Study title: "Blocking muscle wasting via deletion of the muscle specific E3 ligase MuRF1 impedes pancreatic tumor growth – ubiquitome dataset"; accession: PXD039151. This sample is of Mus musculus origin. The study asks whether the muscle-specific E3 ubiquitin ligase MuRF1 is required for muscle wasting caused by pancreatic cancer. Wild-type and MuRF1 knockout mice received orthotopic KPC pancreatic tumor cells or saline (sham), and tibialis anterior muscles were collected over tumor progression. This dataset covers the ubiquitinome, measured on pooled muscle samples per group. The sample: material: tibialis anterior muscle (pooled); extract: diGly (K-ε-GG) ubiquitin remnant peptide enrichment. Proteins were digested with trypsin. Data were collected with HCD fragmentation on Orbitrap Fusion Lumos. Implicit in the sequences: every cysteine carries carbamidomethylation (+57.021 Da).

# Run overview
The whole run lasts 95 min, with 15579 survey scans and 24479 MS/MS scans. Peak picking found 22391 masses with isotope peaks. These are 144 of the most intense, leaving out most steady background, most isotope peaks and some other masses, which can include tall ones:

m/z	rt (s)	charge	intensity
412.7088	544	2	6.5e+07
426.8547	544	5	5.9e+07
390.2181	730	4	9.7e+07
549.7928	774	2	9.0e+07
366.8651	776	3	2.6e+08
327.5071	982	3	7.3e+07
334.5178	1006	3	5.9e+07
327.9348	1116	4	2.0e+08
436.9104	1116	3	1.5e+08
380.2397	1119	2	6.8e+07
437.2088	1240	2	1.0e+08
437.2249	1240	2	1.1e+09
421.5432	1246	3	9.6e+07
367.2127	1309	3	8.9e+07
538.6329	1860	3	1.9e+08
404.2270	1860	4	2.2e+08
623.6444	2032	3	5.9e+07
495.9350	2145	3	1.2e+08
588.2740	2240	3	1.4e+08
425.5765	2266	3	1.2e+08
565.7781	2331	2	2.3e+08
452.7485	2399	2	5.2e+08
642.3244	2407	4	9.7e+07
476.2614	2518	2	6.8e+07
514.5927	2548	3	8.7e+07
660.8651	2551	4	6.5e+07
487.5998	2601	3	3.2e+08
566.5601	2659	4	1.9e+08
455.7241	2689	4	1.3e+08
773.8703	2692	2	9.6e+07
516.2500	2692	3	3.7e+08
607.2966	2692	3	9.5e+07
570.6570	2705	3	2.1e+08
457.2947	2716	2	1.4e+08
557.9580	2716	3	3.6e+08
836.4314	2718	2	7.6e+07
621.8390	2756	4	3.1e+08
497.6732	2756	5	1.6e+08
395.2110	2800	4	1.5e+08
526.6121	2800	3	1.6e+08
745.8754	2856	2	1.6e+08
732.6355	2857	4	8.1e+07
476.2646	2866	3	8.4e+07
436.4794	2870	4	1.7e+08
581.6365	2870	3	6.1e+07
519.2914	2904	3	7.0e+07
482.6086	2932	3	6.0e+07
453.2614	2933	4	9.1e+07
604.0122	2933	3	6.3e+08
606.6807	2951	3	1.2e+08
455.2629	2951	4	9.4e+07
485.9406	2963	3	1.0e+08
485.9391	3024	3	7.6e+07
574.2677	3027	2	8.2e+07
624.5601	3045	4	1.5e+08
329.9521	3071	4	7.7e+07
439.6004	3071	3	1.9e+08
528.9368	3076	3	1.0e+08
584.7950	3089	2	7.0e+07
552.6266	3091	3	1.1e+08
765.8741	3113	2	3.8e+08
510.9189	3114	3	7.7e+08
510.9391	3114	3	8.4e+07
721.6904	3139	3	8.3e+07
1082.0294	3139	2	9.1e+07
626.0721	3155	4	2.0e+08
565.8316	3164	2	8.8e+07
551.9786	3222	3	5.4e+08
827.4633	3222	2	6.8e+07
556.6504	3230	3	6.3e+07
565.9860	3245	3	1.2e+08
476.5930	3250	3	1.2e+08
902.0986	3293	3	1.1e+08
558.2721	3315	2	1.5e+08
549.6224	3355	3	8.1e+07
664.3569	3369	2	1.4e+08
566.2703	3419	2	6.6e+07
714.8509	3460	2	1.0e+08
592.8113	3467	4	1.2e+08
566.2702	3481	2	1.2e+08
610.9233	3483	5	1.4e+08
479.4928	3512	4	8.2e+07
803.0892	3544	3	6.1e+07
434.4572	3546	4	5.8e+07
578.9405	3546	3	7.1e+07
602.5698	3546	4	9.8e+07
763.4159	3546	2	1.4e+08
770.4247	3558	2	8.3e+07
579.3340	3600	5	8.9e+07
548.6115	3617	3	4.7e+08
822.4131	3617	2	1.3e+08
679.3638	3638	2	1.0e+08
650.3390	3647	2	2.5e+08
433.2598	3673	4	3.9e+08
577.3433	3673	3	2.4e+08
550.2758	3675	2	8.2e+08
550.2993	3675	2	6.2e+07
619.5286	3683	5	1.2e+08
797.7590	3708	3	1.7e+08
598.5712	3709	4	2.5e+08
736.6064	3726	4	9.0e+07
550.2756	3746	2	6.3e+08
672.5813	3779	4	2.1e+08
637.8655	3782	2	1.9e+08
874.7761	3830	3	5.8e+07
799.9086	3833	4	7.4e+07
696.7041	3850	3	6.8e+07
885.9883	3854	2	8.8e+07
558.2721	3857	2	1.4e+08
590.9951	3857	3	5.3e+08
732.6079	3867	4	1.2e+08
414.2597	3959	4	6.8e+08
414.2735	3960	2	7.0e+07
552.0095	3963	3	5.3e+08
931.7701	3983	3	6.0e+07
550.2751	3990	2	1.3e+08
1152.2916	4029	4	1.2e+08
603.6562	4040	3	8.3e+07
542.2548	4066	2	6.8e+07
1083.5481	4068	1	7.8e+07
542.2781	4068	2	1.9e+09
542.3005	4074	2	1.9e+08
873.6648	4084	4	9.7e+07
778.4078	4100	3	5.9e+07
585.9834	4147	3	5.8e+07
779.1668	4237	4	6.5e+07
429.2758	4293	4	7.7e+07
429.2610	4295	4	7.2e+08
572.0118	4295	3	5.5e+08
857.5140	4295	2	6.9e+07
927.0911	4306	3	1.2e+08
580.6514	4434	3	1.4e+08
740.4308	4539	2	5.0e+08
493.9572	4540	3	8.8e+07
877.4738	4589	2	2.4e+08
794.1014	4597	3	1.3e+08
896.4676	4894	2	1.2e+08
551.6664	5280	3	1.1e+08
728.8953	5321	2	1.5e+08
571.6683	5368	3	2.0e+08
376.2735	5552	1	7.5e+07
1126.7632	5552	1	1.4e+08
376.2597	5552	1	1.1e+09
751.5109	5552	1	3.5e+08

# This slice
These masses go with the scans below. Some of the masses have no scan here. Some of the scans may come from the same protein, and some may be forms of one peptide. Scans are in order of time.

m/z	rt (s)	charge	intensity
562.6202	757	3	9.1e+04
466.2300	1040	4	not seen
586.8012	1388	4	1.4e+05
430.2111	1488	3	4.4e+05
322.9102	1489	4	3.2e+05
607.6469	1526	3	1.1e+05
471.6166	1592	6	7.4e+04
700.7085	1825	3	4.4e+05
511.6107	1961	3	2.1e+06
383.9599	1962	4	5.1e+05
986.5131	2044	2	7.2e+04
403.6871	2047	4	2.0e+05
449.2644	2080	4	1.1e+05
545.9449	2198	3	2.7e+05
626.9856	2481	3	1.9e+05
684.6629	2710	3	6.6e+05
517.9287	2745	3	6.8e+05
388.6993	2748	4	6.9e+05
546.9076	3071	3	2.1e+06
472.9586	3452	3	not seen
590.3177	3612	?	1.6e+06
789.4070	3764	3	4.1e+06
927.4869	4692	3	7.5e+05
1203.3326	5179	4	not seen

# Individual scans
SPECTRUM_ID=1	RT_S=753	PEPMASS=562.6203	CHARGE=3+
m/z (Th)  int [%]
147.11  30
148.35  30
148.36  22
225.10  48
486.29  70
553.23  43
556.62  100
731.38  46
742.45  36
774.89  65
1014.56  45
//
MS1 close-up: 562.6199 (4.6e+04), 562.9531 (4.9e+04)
Match: HSSSATTSGQQKPLEK
Match probability: 0.90
Marked peaks:
m/z 556.62: precursor-H2O 3+
m/z 486.29: y4
m/z 774.89: y15 2+
m/z 225.10: b2
m/z 731.38: y14 2+
m/z 1014.56: y9
m/z 553.23: b6-H2O
m/z 742.45: y6
m/z 147.11: y1

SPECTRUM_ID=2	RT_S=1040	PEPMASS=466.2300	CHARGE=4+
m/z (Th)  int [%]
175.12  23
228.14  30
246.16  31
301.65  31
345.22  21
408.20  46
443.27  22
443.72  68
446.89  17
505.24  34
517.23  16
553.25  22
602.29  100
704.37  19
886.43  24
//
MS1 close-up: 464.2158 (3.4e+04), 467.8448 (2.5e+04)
Match: GHQGHVAAGAVSSTPSNER
Match probability: 0.90
Marked peaks:
m/z 602.29: y5
m/z 443.72: b10 2+
m/z 408.20: b9 2+
m/z 505.24: y4
m/z 301.65: y5 2+
m/z 886.43: b10
m/z 175.12: y1
m/z 517.23: b5

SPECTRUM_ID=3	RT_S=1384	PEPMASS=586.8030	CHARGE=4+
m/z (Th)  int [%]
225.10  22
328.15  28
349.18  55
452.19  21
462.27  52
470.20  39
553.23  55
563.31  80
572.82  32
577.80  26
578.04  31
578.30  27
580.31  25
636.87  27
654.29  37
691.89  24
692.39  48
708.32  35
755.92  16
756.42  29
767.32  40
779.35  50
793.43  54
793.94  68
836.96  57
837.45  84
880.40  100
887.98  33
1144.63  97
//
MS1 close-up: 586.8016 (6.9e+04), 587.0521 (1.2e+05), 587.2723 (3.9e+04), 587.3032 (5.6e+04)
Match: HSSSATTSGQQKPLEK(+114.04)TISSR
Match probability: 0.90
Marked peaks:
m/z 1144.63: y9
m/z 563.31: y5
m/z 793.94: y13 2+ iso1
m/z 836.96: y14 2+
m/z 349.18: y3
m/z 553.23: b6-H2O
m/z 793.43: y13 2+
m/z 462.27: y4
m/z 692.39: y11-NH3 2+
m/z 470.20: b5
m/z 654.29: b7-H2O
m/z 572.82: y9 2+
m/z 756.42: y12-NH3 2+
m/z 636.87: y10 2+
m/z 691.89: y11-H2O 2+
m/z 225.10: b2
m/z 452.19: b5-H2O
m/z 755.92: y12-H2O 2+

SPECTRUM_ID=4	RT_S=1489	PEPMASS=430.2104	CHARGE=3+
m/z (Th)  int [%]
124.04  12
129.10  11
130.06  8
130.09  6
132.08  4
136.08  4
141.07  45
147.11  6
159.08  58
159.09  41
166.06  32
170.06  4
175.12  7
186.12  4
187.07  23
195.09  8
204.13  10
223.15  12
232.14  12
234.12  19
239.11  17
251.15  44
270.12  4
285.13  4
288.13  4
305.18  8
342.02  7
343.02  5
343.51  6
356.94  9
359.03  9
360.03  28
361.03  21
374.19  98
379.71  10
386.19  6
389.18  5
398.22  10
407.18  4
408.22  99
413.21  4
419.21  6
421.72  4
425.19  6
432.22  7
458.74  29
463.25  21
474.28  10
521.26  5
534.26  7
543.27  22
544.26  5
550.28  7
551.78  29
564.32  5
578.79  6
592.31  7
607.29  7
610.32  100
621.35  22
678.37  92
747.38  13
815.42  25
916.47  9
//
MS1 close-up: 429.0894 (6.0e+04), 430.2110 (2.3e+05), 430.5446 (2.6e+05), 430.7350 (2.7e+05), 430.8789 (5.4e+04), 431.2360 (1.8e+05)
Match: GEWTHGFK(+114.04)GR
Match probability: 0.99
Marked peaks:
m/z 408.22: y6 2+
m/z 678.37: y5
m/z 159.08: a2
m/z 159.09: immonium W
m/z 458.74: y7 2+
m/z 551.78: y8 2+
m/z 815.42: y6
m/z 187.07: b2
m/z 621.35: y4
m/z 543.27: y8-NH3 2+
m/z 239.11: int. TH
m/z 232.14: y2
m/z 474.28: y3
m/z 916.47: y7
m/z 195.09: int. HG
m/z 607.29: y9-H2O 2+
m/z 175.12: y1
m/z 425.19: int. WTH
m/z 288.13: int. WT
m/z 270.12: int. WT-H2O
m/z 407.18: int. WTH-H2O
Probable second peptide in the scan: IHFGTTGK, charge 2, m/z 430.73; its peaks: y1 147.11, y2 204.13, b2 251.15, y3 305.18, b3 398.22, y5 463.25, y6 610.32, y7 747.38

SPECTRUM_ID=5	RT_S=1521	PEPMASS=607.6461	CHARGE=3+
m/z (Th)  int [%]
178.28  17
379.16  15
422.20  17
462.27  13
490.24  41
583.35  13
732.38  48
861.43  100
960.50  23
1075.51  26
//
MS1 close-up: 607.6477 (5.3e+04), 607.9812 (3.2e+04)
Match: KALAAAGYDVEK(+114.04)NNSR
Match probability: 0.90
Marked peaks:
m/z 861.43: y6
m/z 732.38: y5
m/z 490.24: y4
m/z 1075.51: y8
m/z 960.50: b10
m/z 422.20: y6-H2O 2+
m/z 583.35: b7

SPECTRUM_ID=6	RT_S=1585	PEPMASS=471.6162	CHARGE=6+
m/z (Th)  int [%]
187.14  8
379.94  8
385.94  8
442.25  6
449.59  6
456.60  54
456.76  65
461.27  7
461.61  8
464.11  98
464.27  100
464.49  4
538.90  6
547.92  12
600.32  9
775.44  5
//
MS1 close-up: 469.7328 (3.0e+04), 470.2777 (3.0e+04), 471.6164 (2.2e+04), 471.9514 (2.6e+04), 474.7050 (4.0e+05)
Match: not identified

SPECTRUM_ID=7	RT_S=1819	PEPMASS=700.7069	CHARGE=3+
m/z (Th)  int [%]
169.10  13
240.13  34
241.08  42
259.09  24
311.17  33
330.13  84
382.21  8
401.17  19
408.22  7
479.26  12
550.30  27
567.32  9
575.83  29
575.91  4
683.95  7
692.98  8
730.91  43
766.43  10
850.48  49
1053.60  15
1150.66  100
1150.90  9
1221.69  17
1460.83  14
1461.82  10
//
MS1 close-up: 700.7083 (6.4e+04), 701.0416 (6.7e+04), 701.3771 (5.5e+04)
Match: (+42.01)-SEAAPAAPAAAPPAEKAPAK(+114.04)K
Match probability: 0.65
Other possibilities: (+42.01)-SEAAPAAPAAAPPAEK(+114.04)APAKK (0.25)
Marked peaks, taking the likeliest candidate:
m/z 1150.66: y10
m/z 330.13: b3
m/z 850.48: y17 2+
m/z 730.91: y14 2+
m/z 241.08: b2-H2O
m/z 240.13: int. AAP
m/z 311.17: int. AAPA
m/z 575.83: y10 2+
m/z 259.09: b2
m/z 401.17: b4
m/z 1221.69: y11
m/z 1053.60: y9
m/z 1460.83: y14
m/z 169.10: int. AP
m/z 479.26: int. PAAPAA
m/z 766.43: y15 2+
m/z 567.32: y10-NH3 2+
m/z 408.22: int. PAAPA

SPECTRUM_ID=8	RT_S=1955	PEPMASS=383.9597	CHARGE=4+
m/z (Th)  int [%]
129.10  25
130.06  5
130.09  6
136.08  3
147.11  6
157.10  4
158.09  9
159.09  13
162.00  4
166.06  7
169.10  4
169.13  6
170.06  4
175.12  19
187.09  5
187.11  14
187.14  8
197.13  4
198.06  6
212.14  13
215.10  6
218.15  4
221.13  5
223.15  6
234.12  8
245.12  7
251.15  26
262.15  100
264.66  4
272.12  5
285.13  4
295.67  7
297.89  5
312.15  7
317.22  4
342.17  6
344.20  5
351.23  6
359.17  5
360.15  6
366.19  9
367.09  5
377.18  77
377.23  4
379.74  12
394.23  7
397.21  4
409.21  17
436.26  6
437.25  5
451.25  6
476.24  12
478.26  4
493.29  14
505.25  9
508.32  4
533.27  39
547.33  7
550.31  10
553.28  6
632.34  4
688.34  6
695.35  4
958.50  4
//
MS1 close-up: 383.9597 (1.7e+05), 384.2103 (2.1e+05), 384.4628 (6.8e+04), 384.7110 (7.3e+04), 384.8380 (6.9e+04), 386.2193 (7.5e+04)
Match: LHK(+114.04)PPVDVGVDSR
Match probability: 0.99
Marked peaks:
m/z 262.15: y2
m/z 377.18: y3
m/z 533.27: y5
m/z 251.15: b2
m/z 129.10: int. VG-CO
m/z 175.12: y1
m/z 409.21: int. PPVD
m/z 493.29: b3
m/z 187.11: int. VD-CO
m/z 476.24: y4
m/z 158.09: y1-NH3
m/z 245.12: y2-NH3
m/z 312.15: int. PVD
m/z 295.67: b4 2+
m/z 360.15: y3-NH3
m/z 451.25: b7 2+
m/z 223.15: a2
m/z 169.13: int. PV-CO
m/z 215.10: int. VD
m/z 437.25: int. K(+114.04)PP
m/z 359.17: y3-H2O
m/z 344.20: b5 2+
m/z 272.12: int. DVG
m/z 157.10: int. VG
m/z 632.34: y6
m/z 197.13: int. PV

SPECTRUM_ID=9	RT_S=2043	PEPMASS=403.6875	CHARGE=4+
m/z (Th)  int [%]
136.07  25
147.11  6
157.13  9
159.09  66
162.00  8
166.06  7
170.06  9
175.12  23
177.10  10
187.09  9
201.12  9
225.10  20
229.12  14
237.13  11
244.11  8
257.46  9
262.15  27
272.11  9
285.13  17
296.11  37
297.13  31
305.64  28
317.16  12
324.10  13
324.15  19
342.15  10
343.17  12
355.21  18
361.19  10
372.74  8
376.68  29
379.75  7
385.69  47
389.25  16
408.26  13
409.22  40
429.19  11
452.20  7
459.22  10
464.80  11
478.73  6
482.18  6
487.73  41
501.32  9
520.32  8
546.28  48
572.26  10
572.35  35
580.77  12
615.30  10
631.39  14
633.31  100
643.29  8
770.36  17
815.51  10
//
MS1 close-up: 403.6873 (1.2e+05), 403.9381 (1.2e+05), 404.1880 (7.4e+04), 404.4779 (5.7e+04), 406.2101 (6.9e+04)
Match: KCYWGFHSHFSR
Match probability: 0.99
Marked peaks:
m/z 633.31: y5
m/z 159.09: immonium W
m/z 546.28: y4
m/z 385.69: y6 2+
m/z 487.73: y8 2+
m/z 409.22: y3
m/z 296.11: int. CY-CO
m/z 376.68: y6-H2O 2+
m/z 262.15: y2
m/z 136.07: immonium Y
m/z 175.12: y1
m/z 225.10: int. HS
m/z 285.13: int. FH
m/z 770.36: y6
m/z 324.10: int. CY
m/z 580.77: y9 2+
m/z 317.16: y5 2+
m/z 572.26: y9-NH3 2+
m/z 615.30: y5-H2O
m/z 342.15: int. GFH
m/z 459.22: y7 2+
m/z 272.11: b2-NH3
m/z 257.46: y6 3+
m/z 244.11: int. WG
m/z 452.20: b3
m/z 478.73: y8-H2O 2+

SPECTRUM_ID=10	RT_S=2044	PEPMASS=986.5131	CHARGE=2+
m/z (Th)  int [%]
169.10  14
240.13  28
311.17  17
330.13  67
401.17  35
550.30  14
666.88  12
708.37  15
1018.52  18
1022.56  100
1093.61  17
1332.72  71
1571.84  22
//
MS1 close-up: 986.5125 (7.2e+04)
Match: (+42.01)-SEAAPAAPAAAPPAEK(+114.04)APAK
Match probability: 0.60
Other possibilities: (+42.01)-SEAAPAAPAAAPPAEKAPAK(+114.04) (0.30)
Marked peaks, taking the likeliest candidate:
m/z 1022.56: y9
m/z 1332.72: y13
m/z 330.13: b3
m/z 401.17: b4
m/z 240.13: int. AAP
m/z 1571.84: y16
m/z 1093.61: y10
m/z 311.17: int. AAPA
m/z 708.37: int. PPAEK(+114.04)A
m/z 169.10: int. AP
m/z 666.88: y13 2+

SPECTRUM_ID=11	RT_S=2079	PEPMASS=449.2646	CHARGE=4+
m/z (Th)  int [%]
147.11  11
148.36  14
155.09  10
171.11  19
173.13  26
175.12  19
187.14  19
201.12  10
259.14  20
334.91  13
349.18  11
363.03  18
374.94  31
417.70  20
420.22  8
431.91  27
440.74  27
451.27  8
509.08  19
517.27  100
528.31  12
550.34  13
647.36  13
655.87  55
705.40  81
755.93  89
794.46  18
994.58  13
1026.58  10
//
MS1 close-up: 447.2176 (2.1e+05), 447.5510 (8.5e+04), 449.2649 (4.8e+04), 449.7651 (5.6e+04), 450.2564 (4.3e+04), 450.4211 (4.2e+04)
Match: AVITVQRPGK(+114.04)IPASSR
Match probability: 0.99
Marked peaks:
m/z 517.27: y5
m/z 755.93: y13 2+
m/z 705.40: y12 2+
m/z 655.87: y11 2+
m/z 173.13: int. TV-CO
m/z 259.14: y5 2+
m/z 175.12: y1
m/z 171.11: b2
m/z 647.36: y11-NH3 2+
m/z 349.18: y3
m/z 201.12: int. TV
m/z 1026.58: y9
m/z 420.22: y4

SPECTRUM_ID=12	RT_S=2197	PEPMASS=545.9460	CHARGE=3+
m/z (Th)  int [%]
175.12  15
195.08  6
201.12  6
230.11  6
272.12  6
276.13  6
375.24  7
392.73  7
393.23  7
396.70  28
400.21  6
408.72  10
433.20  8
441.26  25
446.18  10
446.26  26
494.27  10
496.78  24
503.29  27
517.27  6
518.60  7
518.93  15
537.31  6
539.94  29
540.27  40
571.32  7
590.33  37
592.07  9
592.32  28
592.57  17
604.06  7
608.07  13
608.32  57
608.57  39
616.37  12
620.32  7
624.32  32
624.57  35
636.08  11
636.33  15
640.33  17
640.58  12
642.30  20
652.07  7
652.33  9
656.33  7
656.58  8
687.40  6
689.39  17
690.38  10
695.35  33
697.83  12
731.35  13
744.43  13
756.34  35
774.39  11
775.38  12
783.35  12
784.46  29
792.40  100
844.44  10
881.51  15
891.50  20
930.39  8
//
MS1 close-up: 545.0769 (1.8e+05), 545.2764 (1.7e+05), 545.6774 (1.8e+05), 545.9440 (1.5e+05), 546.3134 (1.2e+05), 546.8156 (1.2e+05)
Match: ICK(+114.04)TNLPSNTAFR
Match probability: 0.99
Marked peaks:
m/z 792.40: y7
m/z 608.32: y5
m/z 540.27: precursor-NH3 3+
m/z 695.35: y6
m/z 539.94: precursor-H2O 3+
m/z 396.70: y7 2+
m/z 175.12: y1
m/z 731.35: b5
m/z 775.38: y7-NH3
m/z 774.39: y7-H2O
m/z 844.44: b6
m/z 494.27: y4
m/z 393.23: y3
m/z 571.32: int. K(+114.04)TNL

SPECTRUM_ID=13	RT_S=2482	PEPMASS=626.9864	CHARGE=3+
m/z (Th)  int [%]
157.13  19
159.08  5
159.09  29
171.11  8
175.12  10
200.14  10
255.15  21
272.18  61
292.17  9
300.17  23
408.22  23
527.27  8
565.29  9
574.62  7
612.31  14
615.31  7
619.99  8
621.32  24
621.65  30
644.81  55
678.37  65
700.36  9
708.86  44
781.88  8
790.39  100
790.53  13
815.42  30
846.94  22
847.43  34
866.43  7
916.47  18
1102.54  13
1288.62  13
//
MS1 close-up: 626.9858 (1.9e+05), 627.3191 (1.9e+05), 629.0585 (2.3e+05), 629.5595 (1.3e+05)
Compared with scan 4, this peptide measures about 590.33 Da heavier. Shared peaks include scan 4's y1, y5, y6, y6 2+ and y7. Shifted by that mass, divided by the ion's charge: scan 4's y8 2+ to 846.94 (y13 2+ here).
Match: WLYKGEWTHGFK(+114.04)GR
Match probability: 0.99
Marked peaks:
m/z 790.39: y12 2+
m/z 678.37: y5
m/z 272.18: a2
m/z 644.81: y10 2+
m/z 708.86: y11 2+
m/z 815.42: y6
m/z 159.09: immonium W
m/z 408.22: y6 2+
m/z 300.17: b2
m/z 846.94: y13 2+
m/z 916.47: y7
m/z 1288.62: y10
m/z 175.12: y1
m/z 292.17: int. YK
m/z 781.88: y12-NH3 2+

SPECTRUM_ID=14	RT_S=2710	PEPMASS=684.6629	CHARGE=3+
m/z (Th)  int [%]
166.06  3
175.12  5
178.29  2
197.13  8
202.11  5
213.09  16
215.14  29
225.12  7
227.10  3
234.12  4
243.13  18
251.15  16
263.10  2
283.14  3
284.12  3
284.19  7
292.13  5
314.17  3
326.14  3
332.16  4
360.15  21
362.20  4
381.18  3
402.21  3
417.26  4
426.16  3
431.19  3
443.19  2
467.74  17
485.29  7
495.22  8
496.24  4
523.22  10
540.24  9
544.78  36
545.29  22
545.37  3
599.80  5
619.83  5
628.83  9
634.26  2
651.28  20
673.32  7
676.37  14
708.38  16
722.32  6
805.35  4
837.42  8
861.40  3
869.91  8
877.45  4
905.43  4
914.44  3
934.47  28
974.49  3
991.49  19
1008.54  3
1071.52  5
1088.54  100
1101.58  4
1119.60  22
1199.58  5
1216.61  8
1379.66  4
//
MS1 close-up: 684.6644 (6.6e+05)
Match: ELAPDFYQPGPEYQK(+114.04)R
Match probability: 0.99
Marked peaks:
m/z 1088.54: y8
m/z 544.78: y8 2+
m/z 215.14: a2
m/z 934.47: y6
m/z 360.15: int. PDF
m/z 651.28: int. PDFYQ
m/z 991.49: y7
m/z 243.13: b2
m/z 467.74: y6 2+
m/z 708.38: y4
m/z 213.09: int. PD
m/z 523.22: int. PDFY
m/z 1216.61: y9
m/z 837.42: y5
m/z 869.91: y13 2+
m/z 673.32: b6
m/z 225.12: b2-H2O
m/z 292.13: int. YQ
m/z 1071.52: y8-NH3
m/z 599.80: y9-H2O 2+
m/z 1199.58: y9-NH3
m/z 175.12: y1
m/z 1379.66: y10
m/z 417.26: y2
m/z 905.43: y14 2+
m/z 284.12: int. APD
m/z 314.17: b3
m/z 283.14: int. QPG
m/z 381.18: int. PGPE
m/z 227.10: int. PE
m/z 426.16: int. DFY
m/z 431.19: int. APDF
m/z 861.40: y13-NH3 2+
m/z 263.10: int. DF

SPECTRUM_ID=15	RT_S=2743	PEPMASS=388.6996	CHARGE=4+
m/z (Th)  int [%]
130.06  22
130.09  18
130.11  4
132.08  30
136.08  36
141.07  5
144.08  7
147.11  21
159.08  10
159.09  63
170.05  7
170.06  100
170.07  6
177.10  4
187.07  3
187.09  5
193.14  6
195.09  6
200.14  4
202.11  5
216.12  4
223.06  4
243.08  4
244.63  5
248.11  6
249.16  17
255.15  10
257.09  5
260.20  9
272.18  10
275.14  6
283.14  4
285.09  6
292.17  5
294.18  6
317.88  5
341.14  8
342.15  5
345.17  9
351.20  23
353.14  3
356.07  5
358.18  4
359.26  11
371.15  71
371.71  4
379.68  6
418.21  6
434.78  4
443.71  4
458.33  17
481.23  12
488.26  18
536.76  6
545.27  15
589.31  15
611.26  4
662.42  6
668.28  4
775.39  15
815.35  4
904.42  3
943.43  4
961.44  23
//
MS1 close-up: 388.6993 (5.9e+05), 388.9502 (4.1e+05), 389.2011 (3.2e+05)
Compared with scan 13, the neutral mass is about 327.17 Da lighter. Shifted by that mass, divided by the ion's charge: that scan's y5 to 351.20 (y3 here), y6 to 488.26 (y4 here), y6 2+ to 244.63 (y4 2+ here), y7 to 589.31 (y5 here), y10 to 961.44 (y8 here).
Match: WLYKGEWTHGFK
Match probability: 0.99
Marked peaks:
m/z 159.09: immonium W
m/z 136.08: immonium Y
m/z 961.44: y8
m/z 351.20: y3
m/z 147.11: y1
m/z 488.26: y4
m/z 130.09: y1-NH3
m/z 589.31: y5
m/z 545.27: y9 2+
m/z 775.39: y6
m/z 481.23: y8 2+
m/z 272.18: a2
m/z 294.18: y2
m/z 379.68: y6-NH3 2+
m/z 418.21: y10 3+
m/z 536.76: y9-NH3 2+
m/z 244.63: y4 2+
m/z 342.15: int. HGF
m/z 443.71: y7-H2O 2+
m/z 943.43: y8-H2O
m/z 904.42: y7

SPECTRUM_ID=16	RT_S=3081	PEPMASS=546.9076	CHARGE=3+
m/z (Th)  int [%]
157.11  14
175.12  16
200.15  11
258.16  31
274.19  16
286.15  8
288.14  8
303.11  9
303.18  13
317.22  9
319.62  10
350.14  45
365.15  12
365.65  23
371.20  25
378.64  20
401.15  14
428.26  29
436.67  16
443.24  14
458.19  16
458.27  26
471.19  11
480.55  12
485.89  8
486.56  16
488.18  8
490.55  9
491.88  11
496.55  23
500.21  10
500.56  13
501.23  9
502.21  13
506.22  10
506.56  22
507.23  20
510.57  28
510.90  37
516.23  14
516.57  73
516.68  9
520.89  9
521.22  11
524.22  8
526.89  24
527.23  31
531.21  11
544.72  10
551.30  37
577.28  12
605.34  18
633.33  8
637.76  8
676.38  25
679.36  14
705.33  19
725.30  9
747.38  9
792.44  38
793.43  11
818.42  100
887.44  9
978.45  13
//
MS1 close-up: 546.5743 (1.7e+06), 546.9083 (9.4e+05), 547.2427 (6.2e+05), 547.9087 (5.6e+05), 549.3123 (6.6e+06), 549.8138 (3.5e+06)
Match: unassigned

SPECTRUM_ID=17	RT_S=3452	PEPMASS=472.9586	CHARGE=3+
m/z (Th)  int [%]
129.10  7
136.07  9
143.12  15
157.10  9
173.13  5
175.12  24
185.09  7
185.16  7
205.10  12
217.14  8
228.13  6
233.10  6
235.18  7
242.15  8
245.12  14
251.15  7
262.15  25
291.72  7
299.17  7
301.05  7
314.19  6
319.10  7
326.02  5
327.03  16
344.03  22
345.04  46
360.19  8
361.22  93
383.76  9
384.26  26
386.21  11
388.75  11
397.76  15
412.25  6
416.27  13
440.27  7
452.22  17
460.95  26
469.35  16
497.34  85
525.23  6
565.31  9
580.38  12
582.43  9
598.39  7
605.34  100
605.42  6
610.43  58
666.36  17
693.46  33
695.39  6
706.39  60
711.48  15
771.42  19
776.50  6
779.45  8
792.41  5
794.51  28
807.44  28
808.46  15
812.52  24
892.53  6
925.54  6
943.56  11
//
Match: LK(+14.02)GAILTTMLVSR
Match probability: 0.85
Marked peaks:
m/z 605.34: y5
m/z 361.22: y3
m/z 497.34: b5
m/z 706.39: y6
m/z 610.43: b6
m/z 693.46: b7-H2O
m/z 807.44: y7
m/z 794.51: b8-H2O
m/z 384.26: b4
m/z 262.15: y2
m/z 175.12: y1
m/z 812.52: b8
m/z 469.35: a5
m/z 711.48: b7
m/z 397.76: b8-H2O 2+
m/z 245.12: y2-NH3
m/z 205.10: int. TM-CO
m/z 943.56: b9
m/z 582.43: a6
m/z 242.15: int. GAI
m/z 925.54: b9-H2O
m/z 233.10: int. TM

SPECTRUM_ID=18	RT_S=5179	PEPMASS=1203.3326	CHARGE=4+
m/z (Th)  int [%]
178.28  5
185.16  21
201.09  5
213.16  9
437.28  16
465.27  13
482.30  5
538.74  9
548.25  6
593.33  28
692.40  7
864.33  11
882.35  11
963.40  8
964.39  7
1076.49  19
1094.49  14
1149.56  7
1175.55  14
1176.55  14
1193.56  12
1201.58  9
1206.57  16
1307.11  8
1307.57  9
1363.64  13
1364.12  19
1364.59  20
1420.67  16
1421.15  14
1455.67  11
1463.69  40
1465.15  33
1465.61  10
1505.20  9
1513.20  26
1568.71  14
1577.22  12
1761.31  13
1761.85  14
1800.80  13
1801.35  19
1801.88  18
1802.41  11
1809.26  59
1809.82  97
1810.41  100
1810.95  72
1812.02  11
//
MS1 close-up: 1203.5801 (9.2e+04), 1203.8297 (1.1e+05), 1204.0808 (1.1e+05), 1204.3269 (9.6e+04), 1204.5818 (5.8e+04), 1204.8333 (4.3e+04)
Match: unknown

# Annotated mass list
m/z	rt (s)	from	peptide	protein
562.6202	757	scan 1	HSSSATTSGQQKPLEK	Synm
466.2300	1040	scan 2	GHQGHVAAGAVSSTPSNER	Synm
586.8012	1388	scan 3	HSSSATTSGQQKPLEK(+114.04)TISSR	Synm
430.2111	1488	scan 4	GEWTHGFK(+114.04)GR	Jph2 (or a close relative)
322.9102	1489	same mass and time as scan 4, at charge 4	GEWTHGFK(+114.04)GR	Jph2 (or a close relative)
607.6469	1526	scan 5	KALAAAGYDVEK(+114.04)NNSR	H1-2 (or a close relative)
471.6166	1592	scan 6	not assigned	-
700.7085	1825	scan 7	(+42.01)-SEAAPAAPAAAPPAEKAPAK(+114.04)K (site uncertain)	H1-2
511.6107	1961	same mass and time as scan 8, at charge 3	LHK(+114.04)PPVDVGVDSR	Slc16a3
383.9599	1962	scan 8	LHK(+114.04)PPVDVGVDSR	Slc16a3
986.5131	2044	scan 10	(+42.01)-SEAAPAAPAAAPPAEK(+114.04)APAK (site uncertain)	H1-2
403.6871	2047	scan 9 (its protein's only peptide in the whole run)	KCYWGFHSHFSR	Clasp1 (rests on one peptide)
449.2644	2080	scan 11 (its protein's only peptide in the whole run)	AVITVQRPGK(+114.04)IPASSR	Lamb1 (rests on one peptide)
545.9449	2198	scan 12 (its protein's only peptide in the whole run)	ICK(+114.04)TNLPSNTAFR	Xdh (rests on one peptide)
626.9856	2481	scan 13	WLYKGEWTHGFK(+114.04)GR	Jph2
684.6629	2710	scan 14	ELAPDFYQPGPEYQK(+114.04)R	Jph2
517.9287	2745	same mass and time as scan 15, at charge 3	WLYKGEWTHGFK	Jph2
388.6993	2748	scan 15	WLYKGEWTHGFK	Jph2
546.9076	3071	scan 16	not assigned	-
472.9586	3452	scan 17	LK(+14.02)GAILTTMLVSR	Camk2g
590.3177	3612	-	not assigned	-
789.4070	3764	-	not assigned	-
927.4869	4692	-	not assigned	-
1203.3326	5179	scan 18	not assigned	-

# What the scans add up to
- Scans 1, 2 and 3: 3 peptides of Synemin (Synm, Q70IV5). These scans cover residues 403-423 and 475-493 of its 1561 residues.
- Scans 4, 13, 14 and 15: 4 peptides of Junctophilin-2 (Jph2, Q9ET78). These scans cover residues 80-93 and 415-430 of its 696 residues. 1 of the peptides could also come from a close relative.
- Scans 5, 7 and 10: 3 peptides of Histone H1.2 (H1-2, P15864). These scans cover residues 2-22 and 64-79 of its 212 residues. 1 of the peptides could also come from a close relative.